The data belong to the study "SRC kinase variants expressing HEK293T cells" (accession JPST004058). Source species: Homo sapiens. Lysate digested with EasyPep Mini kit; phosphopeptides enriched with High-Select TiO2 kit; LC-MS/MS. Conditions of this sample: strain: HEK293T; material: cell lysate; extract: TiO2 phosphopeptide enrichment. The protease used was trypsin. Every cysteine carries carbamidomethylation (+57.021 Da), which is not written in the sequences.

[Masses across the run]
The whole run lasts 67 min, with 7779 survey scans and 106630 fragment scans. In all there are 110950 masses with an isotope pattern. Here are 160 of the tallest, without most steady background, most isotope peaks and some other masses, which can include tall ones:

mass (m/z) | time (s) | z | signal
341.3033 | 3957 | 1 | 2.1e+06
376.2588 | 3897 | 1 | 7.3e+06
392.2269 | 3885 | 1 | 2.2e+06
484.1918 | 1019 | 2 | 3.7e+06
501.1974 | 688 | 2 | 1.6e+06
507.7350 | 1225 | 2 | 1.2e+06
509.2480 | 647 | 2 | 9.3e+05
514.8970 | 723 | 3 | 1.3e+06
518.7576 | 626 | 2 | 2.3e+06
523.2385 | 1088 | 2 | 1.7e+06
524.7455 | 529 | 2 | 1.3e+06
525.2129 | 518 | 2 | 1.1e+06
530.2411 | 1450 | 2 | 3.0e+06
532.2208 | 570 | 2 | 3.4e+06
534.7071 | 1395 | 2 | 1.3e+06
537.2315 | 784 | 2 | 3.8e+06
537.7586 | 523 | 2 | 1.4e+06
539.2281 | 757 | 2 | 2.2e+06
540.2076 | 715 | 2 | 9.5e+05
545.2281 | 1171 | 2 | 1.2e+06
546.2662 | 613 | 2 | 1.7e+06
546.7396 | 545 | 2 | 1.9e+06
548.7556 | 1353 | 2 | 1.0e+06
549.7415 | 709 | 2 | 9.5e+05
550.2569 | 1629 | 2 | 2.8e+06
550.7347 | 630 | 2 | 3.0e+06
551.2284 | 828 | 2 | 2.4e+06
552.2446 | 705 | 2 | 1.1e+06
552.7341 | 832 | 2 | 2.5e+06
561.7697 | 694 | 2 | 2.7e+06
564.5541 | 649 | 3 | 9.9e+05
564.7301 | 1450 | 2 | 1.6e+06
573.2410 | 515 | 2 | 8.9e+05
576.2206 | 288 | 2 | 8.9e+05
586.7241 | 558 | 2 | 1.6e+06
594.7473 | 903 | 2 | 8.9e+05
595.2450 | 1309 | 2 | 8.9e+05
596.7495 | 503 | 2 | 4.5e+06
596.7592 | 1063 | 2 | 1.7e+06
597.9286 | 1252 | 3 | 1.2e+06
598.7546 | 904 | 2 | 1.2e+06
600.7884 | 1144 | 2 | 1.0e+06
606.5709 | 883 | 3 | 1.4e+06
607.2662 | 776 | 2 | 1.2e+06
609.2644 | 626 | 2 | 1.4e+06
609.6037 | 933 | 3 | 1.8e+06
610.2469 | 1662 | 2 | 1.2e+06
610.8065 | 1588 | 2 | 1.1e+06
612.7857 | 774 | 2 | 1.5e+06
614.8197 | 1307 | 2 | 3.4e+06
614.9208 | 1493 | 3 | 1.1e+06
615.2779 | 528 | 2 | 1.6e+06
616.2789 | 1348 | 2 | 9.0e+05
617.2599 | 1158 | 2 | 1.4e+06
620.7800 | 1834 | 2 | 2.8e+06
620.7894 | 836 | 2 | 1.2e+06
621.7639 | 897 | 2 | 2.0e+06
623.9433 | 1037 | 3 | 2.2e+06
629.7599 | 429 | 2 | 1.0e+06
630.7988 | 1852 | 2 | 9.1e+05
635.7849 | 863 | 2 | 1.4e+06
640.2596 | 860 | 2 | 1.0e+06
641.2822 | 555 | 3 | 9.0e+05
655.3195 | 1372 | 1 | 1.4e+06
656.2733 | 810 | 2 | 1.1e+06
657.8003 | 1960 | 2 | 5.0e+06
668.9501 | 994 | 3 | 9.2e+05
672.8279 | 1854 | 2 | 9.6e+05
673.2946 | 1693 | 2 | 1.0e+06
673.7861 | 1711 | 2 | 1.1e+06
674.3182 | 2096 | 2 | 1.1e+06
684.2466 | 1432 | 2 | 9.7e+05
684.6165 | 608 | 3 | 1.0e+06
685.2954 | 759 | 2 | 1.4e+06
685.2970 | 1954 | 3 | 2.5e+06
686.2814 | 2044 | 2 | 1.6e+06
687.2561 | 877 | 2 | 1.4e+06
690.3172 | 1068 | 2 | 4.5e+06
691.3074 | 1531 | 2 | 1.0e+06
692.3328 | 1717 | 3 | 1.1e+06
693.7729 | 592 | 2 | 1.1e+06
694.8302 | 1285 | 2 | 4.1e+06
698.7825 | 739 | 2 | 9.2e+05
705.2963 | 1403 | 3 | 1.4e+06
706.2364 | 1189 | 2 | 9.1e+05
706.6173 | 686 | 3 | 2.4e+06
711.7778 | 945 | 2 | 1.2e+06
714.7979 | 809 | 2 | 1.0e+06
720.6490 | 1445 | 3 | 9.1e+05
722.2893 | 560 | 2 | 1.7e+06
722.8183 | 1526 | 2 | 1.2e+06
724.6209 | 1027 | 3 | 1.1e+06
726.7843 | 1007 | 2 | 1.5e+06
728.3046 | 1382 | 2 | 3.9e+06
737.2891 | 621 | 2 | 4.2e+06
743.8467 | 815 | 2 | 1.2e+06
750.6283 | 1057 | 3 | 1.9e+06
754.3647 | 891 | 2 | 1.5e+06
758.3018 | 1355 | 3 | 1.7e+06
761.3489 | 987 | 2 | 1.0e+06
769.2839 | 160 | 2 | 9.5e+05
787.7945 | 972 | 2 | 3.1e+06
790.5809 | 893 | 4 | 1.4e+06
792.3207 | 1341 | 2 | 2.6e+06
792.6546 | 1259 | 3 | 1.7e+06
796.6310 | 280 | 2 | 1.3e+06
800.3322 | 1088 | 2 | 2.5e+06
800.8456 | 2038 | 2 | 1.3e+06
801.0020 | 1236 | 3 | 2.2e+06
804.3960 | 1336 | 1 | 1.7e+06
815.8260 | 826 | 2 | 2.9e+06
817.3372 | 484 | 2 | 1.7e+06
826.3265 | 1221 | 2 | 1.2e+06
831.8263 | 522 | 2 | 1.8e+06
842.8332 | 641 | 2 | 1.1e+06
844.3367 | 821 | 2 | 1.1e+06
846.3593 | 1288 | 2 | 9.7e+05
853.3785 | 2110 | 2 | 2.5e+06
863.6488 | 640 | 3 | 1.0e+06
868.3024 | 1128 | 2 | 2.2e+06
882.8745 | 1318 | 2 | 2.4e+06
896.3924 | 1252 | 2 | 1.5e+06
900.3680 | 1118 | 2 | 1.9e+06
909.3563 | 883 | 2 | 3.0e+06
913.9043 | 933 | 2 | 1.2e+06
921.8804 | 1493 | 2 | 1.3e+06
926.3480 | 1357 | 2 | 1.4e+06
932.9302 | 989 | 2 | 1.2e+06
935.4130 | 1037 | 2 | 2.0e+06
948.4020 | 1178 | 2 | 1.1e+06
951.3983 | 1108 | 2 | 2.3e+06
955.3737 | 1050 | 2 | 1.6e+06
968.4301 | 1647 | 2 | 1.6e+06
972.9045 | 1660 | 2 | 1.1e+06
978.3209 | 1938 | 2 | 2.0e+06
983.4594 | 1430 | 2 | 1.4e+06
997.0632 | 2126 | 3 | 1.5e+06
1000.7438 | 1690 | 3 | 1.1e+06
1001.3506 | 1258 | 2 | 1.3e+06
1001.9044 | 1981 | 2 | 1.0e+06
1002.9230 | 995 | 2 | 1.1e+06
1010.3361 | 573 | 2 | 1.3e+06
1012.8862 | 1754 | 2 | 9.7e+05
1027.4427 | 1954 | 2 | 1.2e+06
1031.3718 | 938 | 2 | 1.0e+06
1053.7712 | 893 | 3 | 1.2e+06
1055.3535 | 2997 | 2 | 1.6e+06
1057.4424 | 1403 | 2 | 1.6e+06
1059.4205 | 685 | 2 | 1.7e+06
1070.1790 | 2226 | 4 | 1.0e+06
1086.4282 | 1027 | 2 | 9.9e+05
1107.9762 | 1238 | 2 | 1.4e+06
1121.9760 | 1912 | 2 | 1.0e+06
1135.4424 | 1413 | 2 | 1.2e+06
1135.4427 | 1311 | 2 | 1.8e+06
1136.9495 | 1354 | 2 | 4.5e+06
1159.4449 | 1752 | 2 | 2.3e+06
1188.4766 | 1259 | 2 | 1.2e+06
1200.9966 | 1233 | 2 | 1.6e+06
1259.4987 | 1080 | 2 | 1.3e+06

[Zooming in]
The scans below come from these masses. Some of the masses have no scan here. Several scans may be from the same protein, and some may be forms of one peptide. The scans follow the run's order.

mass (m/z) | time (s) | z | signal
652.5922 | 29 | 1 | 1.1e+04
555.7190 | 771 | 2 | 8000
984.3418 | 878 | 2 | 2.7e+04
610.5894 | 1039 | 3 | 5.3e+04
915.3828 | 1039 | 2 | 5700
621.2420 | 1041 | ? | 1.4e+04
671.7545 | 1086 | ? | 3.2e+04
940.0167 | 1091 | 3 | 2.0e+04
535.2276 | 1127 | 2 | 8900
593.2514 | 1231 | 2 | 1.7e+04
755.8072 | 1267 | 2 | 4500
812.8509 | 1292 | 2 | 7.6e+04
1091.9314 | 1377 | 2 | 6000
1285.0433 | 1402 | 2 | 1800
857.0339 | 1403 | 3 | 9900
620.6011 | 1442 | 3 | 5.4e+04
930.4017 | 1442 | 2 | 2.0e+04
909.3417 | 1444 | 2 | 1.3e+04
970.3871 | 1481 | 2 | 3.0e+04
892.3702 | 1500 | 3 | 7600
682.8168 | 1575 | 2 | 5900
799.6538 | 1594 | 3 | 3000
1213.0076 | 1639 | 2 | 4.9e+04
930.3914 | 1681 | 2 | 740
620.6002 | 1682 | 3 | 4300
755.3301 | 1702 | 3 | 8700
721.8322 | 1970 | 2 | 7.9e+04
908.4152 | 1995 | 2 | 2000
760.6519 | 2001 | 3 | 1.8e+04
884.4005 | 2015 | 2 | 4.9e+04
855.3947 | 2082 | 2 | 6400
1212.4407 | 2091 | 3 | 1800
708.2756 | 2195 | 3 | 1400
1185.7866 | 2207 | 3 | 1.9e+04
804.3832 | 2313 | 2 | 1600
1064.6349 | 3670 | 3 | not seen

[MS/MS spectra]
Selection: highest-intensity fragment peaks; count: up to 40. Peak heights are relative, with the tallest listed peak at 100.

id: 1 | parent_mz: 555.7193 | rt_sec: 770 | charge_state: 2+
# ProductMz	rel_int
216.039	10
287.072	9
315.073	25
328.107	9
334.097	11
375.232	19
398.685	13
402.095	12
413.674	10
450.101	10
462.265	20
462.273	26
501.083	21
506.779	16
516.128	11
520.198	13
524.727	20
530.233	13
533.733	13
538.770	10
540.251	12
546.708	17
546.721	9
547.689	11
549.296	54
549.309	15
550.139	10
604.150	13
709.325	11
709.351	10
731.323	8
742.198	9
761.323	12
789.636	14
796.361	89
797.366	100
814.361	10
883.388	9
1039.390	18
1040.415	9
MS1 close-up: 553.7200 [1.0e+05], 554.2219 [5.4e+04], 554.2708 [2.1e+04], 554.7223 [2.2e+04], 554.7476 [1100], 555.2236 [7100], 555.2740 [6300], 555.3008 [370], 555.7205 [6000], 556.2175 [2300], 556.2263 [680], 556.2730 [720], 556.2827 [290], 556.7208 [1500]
Possible peptides:
- AY[Phospho]SCSSSLR, 0.99
Labelled peaks:
375.23: y3
462.27: y4
549.30: y5
709.33: y6
796.36: y7
398.69: y7^2
1039.39: y8
520.20: y8^2
315.07: b2
546.71: p-H2O^2
216.04: Y(ph) immonium

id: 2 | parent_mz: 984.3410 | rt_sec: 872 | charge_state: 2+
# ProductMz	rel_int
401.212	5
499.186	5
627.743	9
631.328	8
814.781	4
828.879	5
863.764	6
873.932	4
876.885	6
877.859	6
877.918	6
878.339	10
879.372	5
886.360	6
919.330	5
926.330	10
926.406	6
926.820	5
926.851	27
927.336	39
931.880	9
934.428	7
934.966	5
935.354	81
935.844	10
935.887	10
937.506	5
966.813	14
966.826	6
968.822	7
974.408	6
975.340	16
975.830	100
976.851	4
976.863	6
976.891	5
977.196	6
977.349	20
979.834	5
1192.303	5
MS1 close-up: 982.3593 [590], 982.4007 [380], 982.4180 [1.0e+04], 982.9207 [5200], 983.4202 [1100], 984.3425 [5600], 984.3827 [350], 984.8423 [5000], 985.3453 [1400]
Possible peptides:
- QINY[Phospho]KEDS[Phospho]ESDGS[Phospho]QK, 0.20
- QINY[Phospho]KEDSES[Phospho]DGS[Phospho]QK, 0.15
- QINYKEDS[Phospho]ES[Phospho]DGS[Phospho]QK, 0.10
Labelled peaks (best match):
499.19: y4
863.76: y13^2
401.21: y4-H3PO4
814.78: y13-H3PO4^2
935.35: p-H3PO4^2
975.34: p-H2O^2
975.83: p-NH3^2

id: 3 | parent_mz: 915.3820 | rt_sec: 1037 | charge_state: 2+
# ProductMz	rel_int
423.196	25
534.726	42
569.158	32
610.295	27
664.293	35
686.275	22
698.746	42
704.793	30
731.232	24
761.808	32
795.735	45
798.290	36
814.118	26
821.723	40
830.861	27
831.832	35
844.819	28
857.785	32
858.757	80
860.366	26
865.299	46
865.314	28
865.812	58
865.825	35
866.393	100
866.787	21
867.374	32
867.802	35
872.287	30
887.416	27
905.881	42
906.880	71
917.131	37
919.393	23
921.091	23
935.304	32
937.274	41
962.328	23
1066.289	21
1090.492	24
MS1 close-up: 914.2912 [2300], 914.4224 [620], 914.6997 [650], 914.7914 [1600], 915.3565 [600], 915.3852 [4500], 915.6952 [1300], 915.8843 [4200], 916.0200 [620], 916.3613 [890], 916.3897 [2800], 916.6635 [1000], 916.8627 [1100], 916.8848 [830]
Possible peptides:
- LGHDPY[Phospho]RLGHDAY[Phospho]R, 0.90
Labelled peaks:
798.29: y6
761.81: y11^2
423.20: b4
919.39: b7
866.39: p-H3PO4^2
906.88: p-NH3^2

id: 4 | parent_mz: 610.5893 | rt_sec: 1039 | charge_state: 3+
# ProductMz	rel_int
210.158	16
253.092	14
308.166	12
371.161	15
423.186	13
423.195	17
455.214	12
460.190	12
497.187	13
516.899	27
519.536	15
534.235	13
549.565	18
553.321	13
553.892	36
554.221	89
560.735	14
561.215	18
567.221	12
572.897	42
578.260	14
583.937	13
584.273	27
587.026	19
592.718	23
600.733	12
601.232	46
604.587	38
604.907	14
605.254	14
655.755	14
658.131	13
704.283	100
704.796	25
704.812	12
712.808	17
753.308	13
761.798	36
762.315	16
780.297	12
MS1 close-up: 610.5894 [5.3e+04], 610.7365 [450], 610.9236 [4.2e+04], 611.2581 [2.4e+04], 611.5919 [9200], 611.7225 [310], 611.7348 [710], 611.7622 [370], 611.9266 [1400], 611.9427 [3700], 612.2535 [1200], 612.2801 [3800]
Possible peptides:
- LGHDPY[Phospho]RLGHDAY[Phospho]R, 0.90
Labelled peaks:
534.24: y8^2
655.76: y9^2
704.28: y10^2
761.80: y11^2
308.17: b3
423.20: b4
460.19: b7^2
780.30: y6-H2O
605.25: b10-NH3^2
604.59: p-H2O^3
604.91: p-NH3^3
497.19: int(PY[Phospho]R)

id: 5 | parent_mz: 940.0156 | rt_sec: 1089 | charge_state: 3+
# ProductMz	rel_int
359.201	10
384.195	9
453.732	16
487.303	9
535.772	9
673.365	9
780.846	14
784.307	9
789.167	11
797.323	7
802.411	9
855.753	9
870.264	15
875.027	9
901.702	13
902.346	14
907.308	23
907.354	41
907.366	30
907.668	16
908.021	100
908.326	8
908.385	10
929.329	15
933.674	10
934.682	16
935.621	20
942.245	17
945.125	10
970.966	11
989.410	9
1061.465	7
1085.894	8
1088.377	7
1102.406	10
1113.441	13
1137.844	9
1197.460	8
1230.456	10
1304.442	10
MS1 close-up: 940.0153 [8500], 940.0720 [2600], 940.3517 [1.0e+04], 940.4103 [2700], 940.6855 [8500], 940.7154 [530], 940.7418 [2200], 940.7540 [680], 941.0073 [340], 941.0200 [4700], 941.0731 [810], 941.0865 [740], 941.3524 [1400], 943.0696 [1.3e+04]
Possible peptides:
- GRSTDEY[Phospho]S[Phospho]EADEEEEEEEGKPSR, 0.45
- GRS[Phospho]TDEY[Phospho]SEADEEEEEEEGKPSR, 0.20
- GRST[Phospho]DEY[Phospho]SEADEEEEEEEGKPSR, 0.10
- GRS[Phospho]TDEYS[Phospho]EADEEEEEEEGKPSR, 0.05
Labelled peaks (best match):
359.20: y3
487.30: y4
673.37: y6
802.41: y7
1137.84: b18^2
1102.41: y18-H3PO4^2
384.20: b4-H2O
907.35: p-H3PO4^3

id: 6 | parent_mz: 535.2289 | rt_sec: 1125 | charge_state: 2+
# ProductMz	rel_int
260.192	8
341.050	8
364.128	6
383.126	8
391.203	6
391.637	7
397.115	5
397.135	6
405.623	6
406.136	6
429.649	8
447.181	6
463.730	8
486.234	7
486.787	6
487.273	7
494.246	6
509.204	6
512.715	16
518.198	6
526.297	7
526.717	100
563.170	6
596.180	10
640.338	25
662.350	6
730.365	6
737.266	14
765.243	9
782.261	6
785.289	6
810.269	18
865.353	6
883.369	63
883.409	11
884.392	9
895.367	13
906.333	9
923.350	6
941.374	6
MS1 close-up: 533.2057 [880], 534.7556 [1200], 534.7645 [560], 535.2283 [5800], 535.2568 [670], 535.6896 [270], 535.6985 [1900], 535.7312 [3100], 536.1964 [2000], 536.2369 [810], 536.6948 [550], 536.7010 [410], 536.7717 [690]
Possible peptides:
- WY[Phospho]NEHLK, 0.99
Labelled peaks:
260.19: y2
526.30: y4
640.34: y5
883.37: y6
810.27: b5
923.35: b6
865.35: y6-H2O
397.12: b5-NH3^2
906.33: b6-NH3
782.26: a5
486.23: p-H3PO4^2
526.72: p-NH3^2

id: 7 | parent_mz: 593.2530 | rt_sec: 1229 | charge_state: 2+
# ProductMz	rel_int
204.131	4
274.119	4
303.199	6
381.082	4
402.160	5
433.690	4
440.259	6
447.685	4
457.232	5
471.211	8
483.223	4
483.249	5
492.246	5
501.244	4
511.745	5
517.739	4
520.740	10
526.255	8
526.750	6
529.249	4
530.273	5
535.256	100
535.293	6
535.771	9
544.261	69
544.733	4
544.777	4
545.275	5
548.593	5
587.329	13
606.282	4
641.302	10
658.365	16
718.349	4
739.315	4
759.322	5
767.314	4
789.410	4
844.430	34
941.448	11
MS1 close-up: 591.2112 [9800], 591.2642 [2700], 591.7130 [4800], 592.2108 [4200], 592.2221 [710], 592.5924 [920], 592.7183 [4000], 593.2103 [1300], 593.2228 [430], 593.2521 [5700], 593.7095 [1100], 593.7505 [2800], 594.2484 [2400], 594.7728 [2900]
Possible peptides:
- SSS[Phospho]GEAFHVGK, 0.55
- S[Phospho]SSGEAFHVGK, 0.30
- SS[Phospho]SGEAFHVGK, 0.15
Labelled peaks (best match):
204.13: y2
303.20: y3
440.26: y4
587.33: y5
658.37: y6
844.43: y8
457.23: y9-H3PO4^2
381.08: b4-H2O
471.21: b10-H3PO4^2
544.26: p-H3PO4^2

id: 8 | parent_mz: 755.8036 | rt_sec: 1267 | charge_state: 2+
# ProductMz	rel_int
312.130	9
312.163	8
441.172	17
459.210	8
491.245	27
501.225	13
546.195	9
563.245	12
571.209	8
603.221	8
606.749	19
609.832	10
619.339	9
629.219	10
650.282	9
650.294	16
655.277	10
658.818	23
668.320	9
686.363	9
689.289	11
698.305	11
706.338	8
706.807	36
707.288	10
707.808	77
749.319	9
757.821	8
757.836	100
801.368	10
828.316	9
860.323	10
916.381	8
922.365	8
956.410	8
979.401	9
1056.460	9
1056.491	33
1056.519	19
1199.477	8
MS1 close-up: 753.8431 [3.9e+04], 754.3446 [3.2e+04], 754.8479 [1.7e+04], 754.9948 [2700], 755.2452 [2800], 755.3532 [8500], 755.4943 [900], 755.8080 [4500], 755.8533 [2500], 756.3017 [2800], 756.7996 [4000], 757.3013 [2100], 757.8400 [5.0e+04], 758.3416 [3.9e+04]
Possible peptides:
- SLSS[Phospho]GSNFCSEQK, 0.55
- SLS[Phospho]SGSNFCSEQK, 0.20
- SLSSGS[Phospho]NFCSEQK, 0.15
Labelled peaks (best match):
491.25: y4
1056.46: y9
860.32: b8
563.25: y10-H3PO4^2
603.22: y10-H2O^2
606.75: y11-H3PO4^2
501.23: b6-H3PO4
922.37: b9-H3PO4
706.81: p-H3PO4^2

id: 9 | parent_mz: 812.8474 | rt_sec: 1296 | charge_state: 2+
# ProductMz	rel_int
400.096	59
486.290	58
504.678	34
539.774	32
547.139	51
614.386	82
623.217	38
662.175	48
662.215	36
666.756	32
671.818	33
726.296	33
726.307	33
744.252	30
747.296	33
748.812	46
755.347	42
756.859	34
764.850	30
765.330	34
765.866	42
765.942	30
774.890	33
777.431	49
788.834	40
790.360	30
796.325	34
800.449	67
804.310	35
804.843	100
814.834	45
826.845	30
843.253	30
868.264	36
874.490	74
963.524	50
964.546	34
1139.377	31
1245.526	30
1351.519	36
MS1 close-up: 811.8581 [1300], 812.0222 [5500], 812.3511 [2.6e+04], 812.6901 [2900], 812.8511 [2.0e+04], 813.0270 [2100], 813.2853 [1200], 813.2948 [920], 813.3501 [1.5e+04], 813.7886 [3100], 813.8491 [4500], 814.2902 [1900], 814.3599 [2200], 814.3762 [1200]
Possible peptides:
- SSY[Phospho]EDYADKPLEK, 0.65
Labelled peaks:
486.29: y4
614.39: y5
800.45: y7
963.52: y8
539.77: y9^2
547.14: b4
662.18: b5
1139.38: b9
400.10: b3-H2O
666.76: b11-NH3^2

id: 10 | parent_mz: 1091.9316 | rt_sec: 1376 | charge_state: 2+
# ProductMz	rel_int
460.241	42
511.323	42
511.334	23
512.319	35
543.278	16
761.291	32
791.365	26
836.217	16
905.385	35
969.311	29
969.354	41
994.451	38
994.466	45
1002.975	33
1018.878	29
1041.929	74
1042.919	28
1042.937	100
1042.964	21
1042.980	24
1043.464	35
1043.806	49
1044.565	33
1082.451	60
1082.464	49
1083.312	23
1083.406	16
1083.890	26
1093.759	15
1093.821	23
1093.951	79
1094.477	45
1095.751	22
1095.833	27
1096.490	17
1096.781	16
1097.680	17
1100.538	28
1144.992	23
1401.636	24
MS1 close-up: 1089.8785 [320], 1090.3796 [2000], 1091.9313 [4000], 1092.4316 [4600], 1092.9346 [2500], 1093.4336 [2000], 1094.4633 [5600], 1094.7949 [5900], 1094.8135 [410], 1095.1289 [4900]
Possible peptides:
- YRS[Phospho]QS[Phospho]GEDESMNQPGPIK, 0.60
Labelled peaks:
511.32: y5
1100.54: y10
1401.64: y13
1083.31: b8
1018.88: b17^2
1042.94: p-H3PO4^2
1083.41: p-NH3^2

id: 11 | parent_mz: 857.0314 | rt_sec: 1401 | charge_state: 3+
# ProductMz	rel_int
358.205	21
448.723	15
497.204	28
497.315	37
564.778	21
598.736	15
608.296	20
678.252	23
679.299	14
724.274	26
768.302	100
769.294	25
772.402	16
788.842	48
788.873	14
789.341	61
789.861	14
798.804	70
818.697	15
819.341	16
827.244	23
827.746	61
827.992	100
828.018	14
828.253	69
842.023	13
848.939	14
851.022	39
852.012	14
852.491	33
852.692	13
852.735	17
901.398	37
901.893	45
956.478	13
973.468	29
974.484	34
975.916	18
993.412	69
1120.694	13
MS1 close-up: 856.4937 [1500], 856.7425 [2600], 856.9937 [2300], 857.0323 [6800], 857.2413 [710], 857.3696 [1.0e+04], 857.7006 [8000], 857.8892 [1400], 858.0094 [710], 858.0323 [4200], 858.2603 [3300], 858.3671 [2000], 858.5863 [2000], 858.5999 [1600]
Possible peptides:
- KTQPSMVSNPGSCSDPQPS[Phospho]PEMK, 0.75
Labelled peaks:
768.30: y6
993.41: y8
497.20: y8^2
678.25: y11^2
798.80: y14^2
358.21: b3
772.40: b7
973.47: b9
788.84: b15^2
901.40: b17^2
679.30: b13-NH3^2
851.02: p-H2O^3
789.34: b15^2 isotope
901.89: b17^2 isotope

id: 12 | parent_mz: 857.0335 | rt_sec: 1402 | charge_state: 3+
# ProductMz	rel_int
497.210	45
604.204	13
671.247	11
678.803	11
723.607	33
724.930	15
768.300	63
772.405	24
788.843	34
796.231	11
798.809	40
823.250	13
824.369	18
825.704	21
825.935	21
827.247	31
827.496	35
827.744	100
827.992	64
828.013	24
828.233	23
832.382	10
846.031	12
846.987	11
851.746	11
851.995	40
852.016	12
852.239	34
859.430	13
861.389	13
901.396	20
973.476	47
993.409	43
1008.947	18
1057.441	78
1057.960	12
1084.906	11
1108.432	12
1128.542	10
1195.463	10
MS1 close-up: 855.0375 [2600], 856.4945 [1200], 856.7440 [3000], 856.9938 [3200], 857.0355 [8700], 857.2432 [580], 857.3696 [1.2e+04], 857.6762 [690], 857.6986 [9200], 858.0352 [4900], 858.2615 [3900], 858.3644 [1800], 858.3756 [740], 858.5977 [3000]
Possible peptides:
- KTQPSMVSNPGSCSDPQPS[Phospho]PEMK, 0.90
Labelled peaks:
671.25: y5
768.30: y6
993.41: y8
497.21: y8^2
1108.43: y9
1195.46: y10
798.81: y14^2
772.41: b7
859.43: b8
973.48: b9
788.84: b15^2
901.40: b17^2
1057.44: y20-H3PO4^2
678.80: b13-H2O^2
824.37: p-H3PO4^3
604.20: int(PGSCSD)

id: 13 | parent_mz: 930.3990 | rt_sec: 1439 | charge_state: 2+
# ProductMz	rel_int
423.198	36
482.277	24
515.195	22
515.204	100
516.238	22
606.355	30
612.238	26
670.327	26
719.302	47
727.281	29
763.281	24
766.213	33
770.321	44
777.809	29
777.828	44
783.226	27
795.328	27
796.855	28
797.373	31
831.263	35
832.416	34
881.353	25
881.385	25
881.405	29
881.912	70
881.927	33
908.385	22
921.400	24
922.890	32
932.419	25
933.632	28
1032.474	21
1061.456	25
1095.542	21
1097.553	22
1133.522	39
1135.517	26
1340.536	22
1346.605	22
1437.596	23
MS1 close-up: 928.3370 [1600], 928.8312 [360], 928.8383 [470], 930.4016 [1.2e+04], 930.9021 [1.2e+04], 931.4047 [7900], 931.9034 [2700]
Possible peptides:
- LGHDPY[Phospho]RLTPDPY[Phospho]R, 0.90
Labelled peaks:
515.20: y3
727.28: y5
1340.54: y9
1437.60: y10
719.30: y10^2
423.20: b4
763.28: b6
1032.47: b8
1133.52: b9
881.41: p-H3PO4^2
921.40: p-H2O^2

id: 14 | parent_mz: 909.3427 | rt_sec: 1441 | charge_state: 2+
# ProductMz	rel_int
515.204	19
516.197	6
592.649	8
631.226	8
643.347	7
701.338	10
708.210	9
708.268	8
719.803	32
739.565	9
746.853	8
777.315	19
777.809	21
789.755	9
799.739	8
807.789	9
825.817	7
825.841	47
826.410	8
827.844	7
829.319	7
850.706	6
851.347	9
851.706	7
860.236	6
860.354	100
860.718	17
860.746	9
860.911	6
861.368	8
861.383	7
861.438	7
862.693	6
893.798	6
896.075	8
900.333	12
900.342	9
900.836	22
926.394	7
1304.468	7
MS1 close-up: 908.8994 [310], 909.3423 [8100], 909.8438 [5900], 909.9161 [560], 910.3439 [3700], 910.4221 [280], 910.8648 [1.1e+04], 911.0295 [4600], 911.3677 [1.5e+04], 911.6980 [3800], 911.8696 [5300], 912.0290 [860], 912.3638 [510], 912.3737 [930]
Possible peptides:
- S[Phospho]PDPY[Phospho]RLAQDPY[Phospho]R, 0.65
Labelled peaks:
515.20: y3
829.32: y6
719.80: y10^2
777.32: y11^2
825.84: y12^2
860.35: p-H3PO4^2
900.33: p-H2O^2
900.84: p-NH3^2
777.81: y11^2 isotope

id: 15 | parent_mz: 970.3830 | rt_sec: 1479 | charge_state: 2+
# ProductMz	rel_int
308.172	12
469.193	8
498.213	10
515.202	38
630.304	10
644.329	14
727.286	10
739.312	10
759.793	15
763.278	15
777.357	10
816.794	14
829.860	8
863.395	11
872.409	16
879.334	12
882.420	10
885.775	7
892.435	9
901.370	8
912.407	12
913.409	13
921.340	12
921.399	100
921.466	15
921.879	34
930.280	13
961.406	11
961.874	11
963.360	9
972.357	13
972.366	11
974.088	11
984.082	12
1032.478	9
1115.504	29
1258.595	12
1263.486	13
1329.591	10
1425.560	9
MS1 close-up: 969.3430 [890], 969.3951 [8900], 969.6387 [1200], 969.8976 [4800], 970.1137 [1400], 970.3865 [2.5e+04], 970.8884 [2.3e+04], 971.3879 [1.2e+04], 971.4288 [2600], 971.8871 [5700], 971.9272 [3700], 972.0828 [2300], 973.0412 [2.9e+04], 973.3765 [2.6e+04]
Relative to scan 13, this peptide measures about 79.97 Da heavier. Recurring here: that scan's b6, b8, y3 and y5.
Possible peptides:
- LGHDPY[Phospho]RLT[Phospho]PDPY[Phospho]R, 0.55
Labelled peaks:
515.20: y3
727.29: y5
816.79: y11^2
308.17: b3
763.28: b6
1032.48: b8
1425.56: b11
901.37: b7-H2O
1115.50: b9-H3PO4
921.40: p-H3PO4^2
961.87: p-NH3^2

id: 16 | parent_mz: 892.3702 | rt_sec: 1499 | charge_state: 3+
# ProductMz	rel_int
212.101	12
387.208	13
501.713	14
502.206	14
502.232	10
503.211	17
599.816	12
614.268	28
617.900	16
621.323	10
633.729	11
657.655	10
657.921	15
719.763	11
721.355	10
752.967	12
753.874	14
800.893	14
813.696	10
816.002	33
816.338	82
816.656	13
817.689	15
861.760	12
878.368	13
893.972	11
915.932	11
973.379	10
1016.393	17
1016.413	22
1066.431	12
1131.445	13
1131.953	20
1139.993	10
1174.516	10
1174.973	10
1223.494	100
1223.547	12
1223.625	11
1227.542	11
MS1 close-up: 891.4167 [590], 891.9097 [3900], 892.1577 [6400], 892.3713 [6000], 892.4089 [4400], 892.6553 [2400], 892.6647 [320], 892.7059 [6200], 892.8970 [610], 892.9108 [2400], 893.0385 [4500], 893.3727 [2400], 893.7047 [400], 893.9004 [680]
Possible peptides:
- TQPSMVSNPGSCSDPQPS[Phospho]PEMKPH, 0.75
Labelled peaks:
501.71: y8^2
1227.54: y10
614.27: y10^2
1016.39: y18^2
1131.45: y20^2
1174.97: y21^2
1223.49: y22^2
816.00: y22^3
1174.52: y22-H3PO4^2
212.10: b2-H2O
502.23: int(PSMVS)
816.34: y22^3 isotope
1131.95: y20^2 isotope

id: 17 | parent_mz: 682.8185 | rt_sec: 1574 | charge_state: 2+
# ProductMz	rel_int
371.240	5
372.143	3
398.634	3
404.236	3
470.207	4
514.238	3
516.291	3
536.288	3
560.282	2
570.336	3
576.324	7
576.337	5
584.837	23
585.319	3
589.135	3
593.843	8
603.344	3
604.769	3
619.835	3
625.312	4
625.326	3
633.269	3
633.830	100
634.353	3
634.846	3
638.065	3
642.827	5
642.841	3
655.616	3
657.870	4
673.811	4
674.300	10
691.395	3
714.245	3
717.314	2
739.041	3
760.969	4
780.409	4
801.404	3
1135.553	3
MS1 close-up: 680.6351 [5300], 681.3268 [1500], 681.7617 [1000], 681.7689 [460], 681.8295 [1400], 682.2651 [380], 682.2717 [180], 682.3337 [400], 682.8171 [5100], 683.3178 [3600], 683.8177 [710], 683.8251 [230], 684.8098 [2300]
Possible peptides:
- RRS[Phospho]FSIS[Phospho]PVR, 0.30
- RRSFS[Phospho]IS[Phospho]PVR, 0.25
Labelled peaks (best match):
371.24: y3
604.77: y9^2
633.83: p-H3PO4^2
673.81: p-H2O^2
674.30: p-NH3^2

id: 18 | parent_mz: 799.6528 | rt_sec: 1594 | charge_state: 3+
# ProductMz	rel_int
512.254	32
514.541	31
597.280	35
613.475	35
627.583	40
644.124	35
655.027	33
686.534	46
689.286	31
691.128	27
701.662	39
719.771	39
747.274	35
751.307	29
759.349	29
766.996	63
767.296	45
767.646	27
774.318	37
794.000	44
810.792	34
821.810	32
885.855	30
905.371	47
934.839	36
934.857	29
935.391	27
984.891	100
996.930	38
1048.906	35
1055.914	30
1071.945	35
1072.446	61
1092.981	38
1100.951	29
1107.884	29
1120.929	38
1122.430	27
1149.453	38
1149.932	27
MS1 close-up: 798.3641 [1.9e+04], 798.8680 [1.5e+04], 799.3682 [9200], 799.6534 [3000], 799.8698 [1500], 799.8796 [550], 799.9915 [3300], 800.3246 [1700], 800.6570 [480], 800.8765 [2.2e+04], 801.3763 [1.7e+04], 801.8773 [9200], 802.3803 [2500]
Possible peptides:
- VGGSEVTELSGS[Phospho]GHDSSYYDDR, 0.30
- VGGSEVTELS[Phospho]GSGHDSSYYDDR, 0.25
- VGGSEVTELSGSGHDSS[Phospho]YYDDR, 0.20
- VGGSEVTELSGSGHDS[Phospho]SYYDDR, 0.10
Labelled peaks (best match):
905.37: y7
934.86: y16^2
1048.91: y18^2
1120.93: y20^2
1149.45: y21^2
759.35: b8
689.29: b14^2
810.79: y14-H2O^2
885.86: y16-H3PO4^2
935.39: y17-H3PO4^2
1071.95: y20-H3PO4^2
767.00: p-H3PO4^3
1072.45: y20-H3PO4^2 isotope

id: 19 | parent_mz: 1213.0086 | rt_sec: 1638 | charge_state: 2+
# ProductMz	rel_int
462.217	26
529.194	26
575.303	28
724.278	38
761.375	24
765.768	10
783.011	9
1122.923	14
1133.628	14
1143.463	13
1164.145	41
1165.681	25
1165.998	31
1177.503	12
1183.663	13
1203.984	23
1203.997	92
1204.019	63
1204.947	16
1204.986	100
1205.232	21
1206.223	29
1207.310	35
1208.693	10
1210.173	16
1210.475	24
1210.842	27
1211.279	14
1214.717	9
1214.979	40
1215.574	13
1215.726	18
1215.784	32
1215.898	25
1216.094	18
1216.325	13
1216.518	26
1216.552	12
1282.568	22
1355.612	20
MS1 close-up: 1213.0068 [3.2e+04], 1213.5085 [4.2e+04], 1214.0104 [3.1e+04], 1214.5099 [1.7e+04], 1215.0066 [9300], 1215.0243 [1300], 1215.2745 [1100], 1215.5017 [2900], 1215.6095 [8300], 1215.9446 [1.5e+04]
Possible peptides:
- EMEHNTVCAAGTS[Phospho]PVGEIGEEK, 0.50
- EMEHNTVCAAGT[Phospho]SPVGEIGEEK, 0.10
Labelled peaks (best match):
462.22: y4
575.30: y5
761.38: y7
1282.57: y12
1143.46: b10
724.28: b6-H2O
1204.00: p-H2O^2

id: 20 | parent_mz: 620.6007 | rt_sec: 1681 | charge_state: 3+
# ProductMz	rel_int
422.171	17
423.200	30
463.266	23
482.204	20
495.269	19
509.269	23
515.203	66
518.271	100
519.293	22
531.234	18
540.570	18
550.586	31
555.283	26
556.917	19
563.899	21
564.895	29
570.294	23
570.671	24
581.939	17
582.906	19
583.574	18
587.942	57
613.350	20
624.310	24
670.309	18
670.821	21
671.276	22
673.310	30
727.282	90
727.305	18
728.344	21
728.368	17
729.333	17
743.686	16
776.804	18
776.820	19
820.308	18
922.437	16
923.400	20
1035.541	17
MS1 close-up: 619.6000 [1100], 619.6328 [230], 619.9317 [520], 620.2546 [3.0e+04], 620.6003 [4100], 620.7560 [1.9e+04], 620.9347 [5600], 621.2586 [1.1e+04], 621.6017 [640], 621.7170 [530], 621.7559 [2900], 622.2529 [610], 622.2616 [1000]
Same neutral mass as scan 13, in a different charge state, but 4 min later. A modification may sit on another residue here, which would move the fragments between the two sites. Shared peaks include that scan's b4, y3 and y5.
Possible peptides:
- LGHDPYRLT[Phospho]PDPY[Phospho]R, 0.90
Labelled peaks:
515.20: y3
727.28: y5
776.82: y11^2
563.90: y12^3
582.91: y13^3
423.20: b4
673.31: b11^2
923.40: y7-H3PO4
670.31: y10-H3PO4^2
1035.54: b9-H3PO4
518.27: b9-H3PO4^2
624.31: b11-H3PO4^2
587.94: p-H3PO4^3

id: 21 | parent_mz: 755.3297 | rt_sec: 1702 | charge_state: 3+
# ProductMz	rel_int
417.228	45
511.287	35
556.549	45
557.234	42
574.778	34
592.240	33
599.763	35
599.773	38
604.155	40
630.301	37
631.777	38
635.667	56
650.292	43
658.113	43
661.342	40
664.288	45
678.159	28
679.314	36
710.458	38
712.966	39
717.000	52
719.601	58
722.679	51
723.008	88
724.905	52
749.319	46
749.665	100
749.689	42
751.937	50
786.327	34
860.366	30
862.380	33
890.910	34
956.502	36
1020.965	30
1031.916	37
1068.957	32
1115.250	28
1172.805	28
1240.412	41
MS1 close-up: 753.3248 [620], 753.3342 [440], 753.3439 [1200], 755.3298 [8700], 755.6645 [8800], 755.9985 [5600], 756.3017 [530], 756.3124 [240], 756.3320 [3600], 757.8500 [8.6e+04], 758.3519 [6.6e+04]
Possible peptides:
- KPY[Phospho]RIESDEEEDFENVGK, 0.55
Labelled peaks:
599.76: b9^2
664.29: b10^2
786.33: b12^2
722.68: p-H3PO4^3
749.32: p-H2O^3
749.67: p-NH3^3
723.01: p-H3PO4^3 isotope

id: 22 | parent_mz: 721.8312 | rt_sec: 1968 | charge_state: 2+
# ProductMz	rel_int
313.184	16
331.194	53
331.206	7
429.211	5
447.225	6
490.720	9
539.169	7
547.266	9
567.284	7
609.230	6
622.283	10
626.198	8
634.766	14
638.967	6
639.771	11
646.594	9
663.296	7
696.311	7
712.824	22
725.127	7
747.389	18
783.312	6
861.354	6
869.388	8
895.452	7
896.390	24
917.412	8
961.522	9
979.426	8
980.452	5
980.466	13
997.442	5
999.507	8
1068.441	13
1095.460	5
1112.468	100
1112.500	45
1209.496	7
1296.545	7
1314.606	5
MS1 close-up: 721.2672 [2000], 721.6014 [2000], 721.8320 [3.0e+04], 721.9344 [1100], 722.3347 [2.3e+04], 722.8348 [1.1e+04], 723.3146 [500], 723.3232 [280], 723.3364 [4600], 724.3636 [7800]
Possible peptides:
- DKS[Phospho]RESLEEAAK, 0.85
Labelled peaks:
547.27: y5
747.39: y7
783.31: b6
896.39: b7
1296.55: b11
639.77: b11-H2O^2
712.82: p-H2O^2

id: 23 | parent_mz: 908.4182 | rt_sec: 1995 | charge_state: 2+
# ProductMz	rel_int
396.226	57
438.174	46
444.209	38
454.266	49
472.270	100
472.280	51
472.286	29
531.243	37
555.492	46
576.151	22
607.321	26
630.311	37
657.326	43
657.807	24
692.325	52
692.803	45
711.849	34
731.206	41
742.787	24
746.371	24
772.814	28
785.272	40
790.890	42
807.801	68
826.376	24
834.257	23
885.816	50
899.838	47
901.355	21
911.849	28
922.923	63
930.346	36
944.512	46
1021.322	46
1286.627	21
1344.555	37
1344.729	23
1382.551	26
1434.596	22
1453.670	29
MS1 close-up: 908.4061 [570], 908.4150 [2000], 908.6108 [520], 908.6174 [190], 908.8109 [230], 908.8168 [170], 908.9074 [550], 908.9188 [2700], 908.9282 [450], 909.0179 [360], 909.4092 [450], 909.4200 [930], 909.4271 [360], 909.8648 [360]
Possible peptides:
- KEADSVY[Phospho]GEWVPVEK, 0.90
Labelled peaks:
472.28: y4
444.21: b4
531.24: b5
630.31: b6
1344.56: b11
454.27: y4-H2O

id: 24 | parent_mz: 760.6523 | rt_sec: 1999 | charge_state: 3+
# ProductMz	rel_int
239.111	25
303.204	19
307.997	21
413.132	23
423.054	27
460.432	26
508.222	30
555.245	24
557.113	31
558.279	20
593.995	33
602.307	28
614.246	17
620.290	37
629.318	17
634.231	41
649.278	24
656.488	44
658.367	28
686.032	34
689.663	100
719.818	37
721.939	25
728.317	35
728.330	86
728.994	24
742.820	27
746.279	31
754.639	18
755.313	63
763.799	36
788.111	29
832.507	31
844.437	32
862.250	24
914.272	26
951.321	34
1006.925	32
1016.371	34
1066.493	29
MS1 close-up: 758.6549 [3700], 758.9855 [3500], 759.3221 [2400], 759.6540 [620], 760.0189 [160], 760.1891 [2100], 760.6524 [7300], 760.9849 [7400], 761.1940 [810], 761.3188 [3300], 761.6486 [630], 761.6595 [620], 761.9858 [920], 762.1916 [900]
Possible peptides:
- HTFS[Phospho]GVAS[Phospho]VESSSGEAFHVGK, 0.10
- HTFSGVAS[Phospho]VES[Phospho]SSGEAFHVGK, 0.05
- HTFS[Phospho]GVASVES[Phospho]SSGEAFHVGK, 0.05
- HTFSGVASVES[Phospho]SS[Phospho]GEAFHVGK, 0.05
Labelled peaks (best match):
303.20: y3
658.37: y6
844.44: y8
239.11: b2
754.64: p-H2O^3

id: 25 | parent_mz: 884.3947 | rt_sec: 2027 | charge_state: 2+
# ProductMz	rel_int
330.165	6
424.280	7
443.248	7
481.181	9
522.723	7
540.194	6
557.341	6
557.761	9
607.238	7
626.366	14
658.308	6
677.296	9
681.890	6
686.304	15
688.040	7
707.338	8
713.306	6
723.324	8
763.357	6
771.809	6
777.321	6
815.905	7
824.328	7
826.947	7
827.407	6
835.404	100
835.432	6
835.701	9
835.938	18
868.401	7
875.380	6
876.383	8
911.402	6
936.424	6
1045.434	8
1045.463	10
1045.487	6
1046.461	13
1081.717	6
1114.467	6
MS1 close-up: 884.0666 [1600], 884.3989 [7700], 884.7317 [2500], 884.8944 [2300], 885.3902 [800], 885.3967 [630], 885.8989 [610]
Possible peptides:
- LIESLS[Phospho]PDFCHQNK, 0.85
Labelled peaks:
686.30: y5
1045.46: y8
443.25: b4
723.32: b6
1114.47: y9-H3PO4
835.40: p-H3PO4^2
875.38: p-H2O^2
330.17: int(IES)
1046.46: y8 isotope

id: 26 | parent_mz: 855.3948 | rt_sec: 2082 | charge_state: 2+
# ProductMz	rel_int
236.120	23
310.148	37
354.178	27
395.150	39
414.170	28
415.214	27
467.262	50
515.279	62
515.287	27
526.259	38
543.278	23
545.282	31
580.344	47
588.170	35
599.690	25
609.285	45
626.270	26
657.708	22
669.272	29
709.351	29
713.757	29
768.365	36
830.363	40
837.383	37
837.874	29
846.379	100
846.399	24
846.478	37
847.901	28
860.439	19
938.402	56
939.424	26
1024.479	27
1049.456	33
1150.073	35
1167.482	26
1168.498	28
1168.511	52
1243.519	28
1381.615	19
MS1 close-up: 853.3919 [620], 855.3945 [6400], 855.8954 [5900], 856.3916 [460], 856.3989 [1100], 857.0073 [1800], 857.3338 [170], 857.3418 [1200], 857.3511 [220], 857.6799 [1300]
Possible peptides:
- QAETLTQDY[Phospho]IITPH, 0.80
Labelled peaks:
354.18: y3
467.26: y4
580.34: y5
938.40: y7
543.28: b5
1243.52: b10
526.26: b5-NH3
515.28: a5
846.38: p-H2O^2
588.17: int(TQDY[Phospho])

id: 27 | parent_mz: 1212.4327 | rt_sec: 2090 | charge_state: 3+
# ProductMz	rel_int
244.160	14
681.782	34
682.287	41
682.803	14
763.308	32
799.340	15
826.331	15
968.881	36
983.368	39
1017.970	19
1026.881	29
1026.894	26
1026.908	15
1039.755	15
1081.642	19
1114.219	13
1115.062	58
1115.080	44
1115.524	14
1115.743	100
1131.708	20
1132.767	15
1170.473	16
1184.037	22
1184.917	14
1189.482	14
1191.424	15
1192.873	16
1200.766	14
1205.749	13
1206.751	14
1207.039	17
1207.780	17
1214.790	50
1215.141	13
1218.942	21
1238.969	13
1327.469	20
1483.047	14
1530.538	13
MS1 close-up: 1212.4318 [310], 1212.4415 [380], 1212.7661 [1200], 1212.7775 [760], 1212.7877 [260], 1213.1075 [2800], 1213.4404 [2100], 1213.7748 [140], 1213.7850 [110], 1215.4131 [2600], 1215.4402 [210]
Possible peptides:
- [Acetyl]-SYPADDYESEAAY[Phospho]DPY[Phospho]AYPSDYDMHTGDPK, 0.35
- [Acetyl]-SYPADDYESEAAY[Phospho]DPYAY[Phospho]PSDYDMHTGDPK, 0.15
Labelled peaks (best match):
681.78: y12^2
763.31: y13^2
968.88: y16^2
1218.94: y20^2
1530.54: y25^2
1115.06: y28^3
983.37: b8
1206.75: p-NH3^3
682.29: y12^2 isotope

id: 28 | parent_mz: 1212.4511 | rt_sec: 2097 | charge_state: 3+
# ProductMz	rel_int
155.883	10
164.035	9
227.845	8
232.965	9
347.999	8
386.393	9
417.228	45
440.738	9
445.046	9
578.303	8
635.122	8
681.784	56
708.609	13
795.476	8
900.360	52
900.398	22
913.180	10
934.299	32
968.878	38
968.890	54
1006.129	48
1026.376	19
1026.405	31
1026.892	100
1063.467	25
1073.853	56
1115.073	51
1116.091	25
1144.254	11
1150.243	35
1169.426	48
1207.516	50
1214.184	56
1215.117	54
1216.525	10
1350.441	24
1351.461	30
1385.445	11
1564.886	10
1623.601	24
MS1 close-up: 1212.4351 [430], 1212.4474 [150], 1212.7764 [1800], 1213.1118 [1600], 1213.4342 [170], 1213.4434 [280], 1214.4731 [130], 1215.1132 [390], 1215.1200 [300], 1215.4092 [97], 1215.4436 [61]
Possible peptides:
- [Acetyl]-SYPADDY[Phospho]ESEAAYDPY[Phospho]AYPSDYDMHTGDPK, 0.40
- [Acetyl]-SYPADDY[Phospho]ESEAAYDPYAY[Phospho]PSDYDMHTGDPK, 0.30
- [Acetyl]-SY[Phospho]PADDYESEAAYDPY[Phospho]AYPSDYDMHTGDPK, 0.05
- [Acetyl]-SY[Phospho]PADDYESEAAYDPYAY[Phospho]PSDYDMHTGDPK, 0.05
Labelled peaks (best match):
900.40: y8
1063.47: y9
681.78: y12^2
968.88: y16^2
1026.38: y17^2
1623.60: y27^2
1115.07: y28^3
1169.43: y29^3
934.30: b7
1350.44: b11

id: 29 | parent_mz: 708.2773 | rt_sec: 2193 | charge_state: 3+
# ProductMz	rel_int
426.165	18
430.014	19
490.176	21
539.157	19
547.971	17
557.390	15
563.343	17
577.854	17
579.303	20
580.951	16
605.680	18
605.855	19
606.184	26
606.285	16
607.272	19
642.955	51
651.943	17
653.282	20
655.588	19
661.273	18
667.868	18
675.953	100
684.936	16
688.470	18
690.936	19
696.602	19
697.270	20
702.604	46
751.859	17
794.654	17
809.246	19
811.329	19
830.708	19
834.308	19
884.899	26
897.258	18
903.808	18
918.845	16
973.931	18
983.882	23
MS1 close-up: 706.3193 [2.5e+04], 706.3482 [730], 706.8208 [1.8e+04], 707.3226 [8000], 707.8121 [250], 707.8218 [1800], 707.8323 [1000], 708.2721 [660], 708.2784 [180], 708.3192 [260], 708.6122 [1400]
Possible peptides:
- ASES[Phospho]SSEEKDDY[Phospho]EIFVK, 0.15
- ASESS[Phospho]SEEKDDY[Phospho]EIFVK, 0.10
- AS[Phospho]ESSSEEKDDY[Phospho]EIFVK, 0.10
- ASESSS[Phospho]EEKDDY[Phospho]EIFVK, 0.05
Labelled peaks (best match):
655.59: y15^3
809.25: b13^2
702.60: p-NH3^3

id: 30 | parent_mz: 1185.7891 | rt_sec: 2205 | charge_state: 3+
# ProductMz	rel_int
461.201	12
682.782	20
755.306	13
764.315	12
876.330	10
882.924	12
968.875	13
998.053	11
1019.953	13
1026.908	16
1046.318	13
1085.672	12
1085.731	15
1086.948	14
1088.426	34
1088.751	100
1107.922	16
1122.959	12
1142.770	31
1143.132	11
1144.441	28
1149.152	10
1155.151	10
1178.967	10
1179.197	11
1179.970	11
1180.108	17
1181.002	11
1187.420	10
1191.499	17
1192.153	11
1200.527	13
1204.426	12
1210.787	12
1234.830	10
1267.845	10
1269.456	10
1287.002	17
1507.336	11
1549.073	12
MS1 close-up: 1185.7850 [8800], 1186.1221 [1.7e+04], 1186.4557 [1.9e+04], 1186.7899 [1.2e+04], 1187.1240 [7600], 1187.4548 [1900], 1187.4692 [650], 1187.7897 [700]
Possible peptides:
- [Acetyl]-SYPADDYESEAAYDPYAYPSDY[Phospho]DMHTGDPK, 0.25
- [Acetyl]-SYPADDYESEAAYDPYAY[Phospho]PSDYDMHTGDPK, 0.20
- [Acetyl]-SYPADDYESEAAYDPY[Phospho]AYPSDYDMHTGDPK, 0.15
Labelled peaks (best match):
968.88: y16^2
1107.92: y18^2
1178.97: y20^2
1287.00: y22^2
1142.77: y29^3
461.20: b4
1180.11: p-NH3^3

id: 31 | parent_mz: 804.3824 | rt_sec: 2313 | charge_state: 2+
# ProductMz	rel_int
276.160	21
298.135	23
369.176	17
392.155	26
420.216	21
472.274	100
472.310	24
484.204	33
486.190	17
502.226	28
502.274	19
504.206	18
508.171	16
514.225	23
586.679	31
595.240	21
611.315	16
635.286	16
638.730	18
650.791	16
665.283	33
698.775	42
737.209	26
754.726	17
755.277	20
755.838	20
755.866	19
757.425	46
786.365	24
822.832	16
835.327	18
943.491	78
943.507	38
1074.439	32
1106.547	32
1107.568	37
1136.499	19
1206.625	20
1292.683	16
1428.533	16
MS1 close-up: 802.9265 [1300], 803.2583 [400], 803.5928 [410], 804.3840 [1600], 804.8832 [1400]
Possible peptides:
- EADSVYGEWVPVEK, 0.90
Labelled peaks:
276.16: y2
472.27: y4
757.43: y6
943.49: y8
1106.55: y9
665.28: b6
1136.50: b10
484.20: b5-H2O

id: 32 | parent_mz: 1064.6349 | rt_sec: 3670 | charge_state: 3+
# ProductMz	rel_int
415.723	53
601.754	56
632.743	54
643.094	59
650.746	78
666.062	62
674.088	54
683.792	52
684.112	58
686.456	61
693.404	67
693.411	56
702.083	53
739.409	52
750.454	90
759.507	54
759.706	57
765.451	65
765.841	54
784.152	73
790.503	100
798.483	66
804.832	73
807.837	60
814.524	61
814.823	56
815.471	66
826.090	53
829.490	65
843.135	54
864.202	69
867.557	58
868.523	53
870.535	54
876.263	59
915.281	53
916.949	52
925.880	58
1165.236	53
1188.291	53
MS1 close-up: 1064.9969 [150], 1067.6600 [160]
Possible peptides: unknown

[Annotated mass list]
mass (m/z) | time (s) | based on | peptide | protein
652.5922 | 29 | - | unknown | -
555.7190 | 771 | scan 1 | AY[Phospho]SCSSSLR | ZNF77
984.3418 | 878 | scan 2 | QINY[Phospho]KEDS[Phospho]ESDGS[Phospho]QK (only a guess) | RSF1, if the peptide is right
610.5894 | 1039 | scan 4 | LGHDPY[Phospho]RLGHDAY[Phospho]R | SON
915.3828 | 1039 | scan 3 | LGHDPY[Phospho]RLGHDAY[Phospho]R | SON
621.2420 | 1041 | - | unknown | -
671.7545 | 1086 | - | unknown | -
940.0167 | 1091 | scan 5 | GRSTDEY[Phospho]S[Phospho]EADEEEEEEEGKPSR (site uncertain) | RSF1
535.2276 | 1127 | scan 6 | WY[Phospho]NEHLK | DIS3
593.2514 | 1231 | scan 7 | SSS[Phospho]GEAFHVGK (site uncertain) | AHSG of Bos taurus, a contaminant
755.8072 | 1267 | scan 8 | SLSS[Phospho]GSNFCSEQK (site uncertain) | MBD4
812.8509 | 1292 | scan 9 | SSY[Phospho]EDYADKPLEK (uncertain) | BRD9, if the peptide is right
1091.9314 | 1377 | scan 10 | YRS[Phospho]QS[Phospho]GEDESMNQPGPIK (uncertain) | PEX1, if the peptide is right
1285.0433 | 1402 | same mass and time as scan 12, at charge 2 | KTQPSMVSNPGSCSDPQPS[Phospho]PEMK | MKRN2
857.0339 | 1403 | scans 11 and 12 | KTQPSMVSNPGSCSDPQPS[Phospho]PEMK | MKRN2
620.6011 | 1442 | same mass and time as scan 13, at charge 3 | LGHDPY[Phospho]RLTPDPY[Phospho]R | SON
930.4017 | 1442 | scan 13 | LGHDPY[Phospho]RLTPDPY[Phospho]R | SON
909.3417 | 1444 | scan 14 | S[Phospho]PDPY[Phospho]RLAQDPY[Phospho]R (uncertain) | SON, if the peptide is right
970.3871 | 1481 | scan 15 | LGHDPY[Phospho]RLT[Phospho]PDPY[Phospho]R (uncertain) | SON, if the peptide is right
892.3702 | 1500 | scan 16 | TQPSMVSNPGSCSDPQPS[Phospho]PEMKPH (uncertain) | MKRN2, if the peptide is right
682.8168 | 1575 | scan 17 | RRS[Phospho]FSIS[Phospho]PVR (only a guess) | SON, if the peptide is right
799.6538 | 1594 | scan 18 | VGGSEVTELSGS[Phospho]GHDSSYYDDR (site uncertain) | BRD9
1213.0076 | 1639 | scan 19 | EMEHNTVCAAGTS[Phospho]PVGEIGEEK (uncertain) | SON, if the peptide is right
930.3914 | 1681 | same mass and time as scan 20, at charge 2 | LGHDPYRLT[Phospho]PDPY[Phospho]R | SON
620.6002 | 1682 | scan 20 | LGHDPYRLT[Phospho]PDPY[Phospho]R | SON
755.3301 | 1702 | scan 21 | KPY[Phospho]RIESDEEEDFENVGK (uncertain) | RSF1, if the peptide is right
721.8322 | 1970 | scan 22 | DKS[Phospho]RESLEEAAK | TCF7L2
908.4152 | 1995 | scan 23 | KEADSVY[Phospho]GEWVPVEK | SON
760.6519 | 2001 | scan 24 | HTFS[Phospho]GVAS[Phospho]VESSSGEAFHVGK (only a guess) | AHSG of Bos taurus, a contaminant, if the peptide is right
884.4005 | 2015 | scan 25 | LIESLS[Phospho]PDFCHQNK | WDCP
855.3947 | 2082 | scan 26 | QAETLTQDY[Phospho]IITPH (uncertain) | WDR70, if the peptide is right
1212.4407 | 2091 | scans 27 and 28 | [Acetyl]-SYPADDY[Phospho]ESEAAYDPY[Phospho]AYPSDYDMHTGDPK (site uncertain) | EIF3L
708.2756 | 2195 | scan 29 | ASES[Phospho]SSEEKDDY[Phospho]EIFVK (only a guess) | SON, if the peptide is right
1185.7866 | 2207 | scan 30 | [Acetyl]-SYPADDYESEAAYDPYAYPSDY[Phospho]DMHTGDPK (only a guess) | EIF3L, if the peptide is right
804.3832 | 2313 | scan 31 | EADSVYGEWVPVEK | SON
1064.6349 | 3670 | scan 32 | unknown | -

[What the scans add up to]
- Scans 3, 4, 13, 20, 23 and 31: 4 peptides of Protein SON (SON, P18583). These scans cover residues 930-943, 951-964 and 2186-2200 of its 2426 residues. Scans 14, 15, 17, 19 and 29 may belong here too.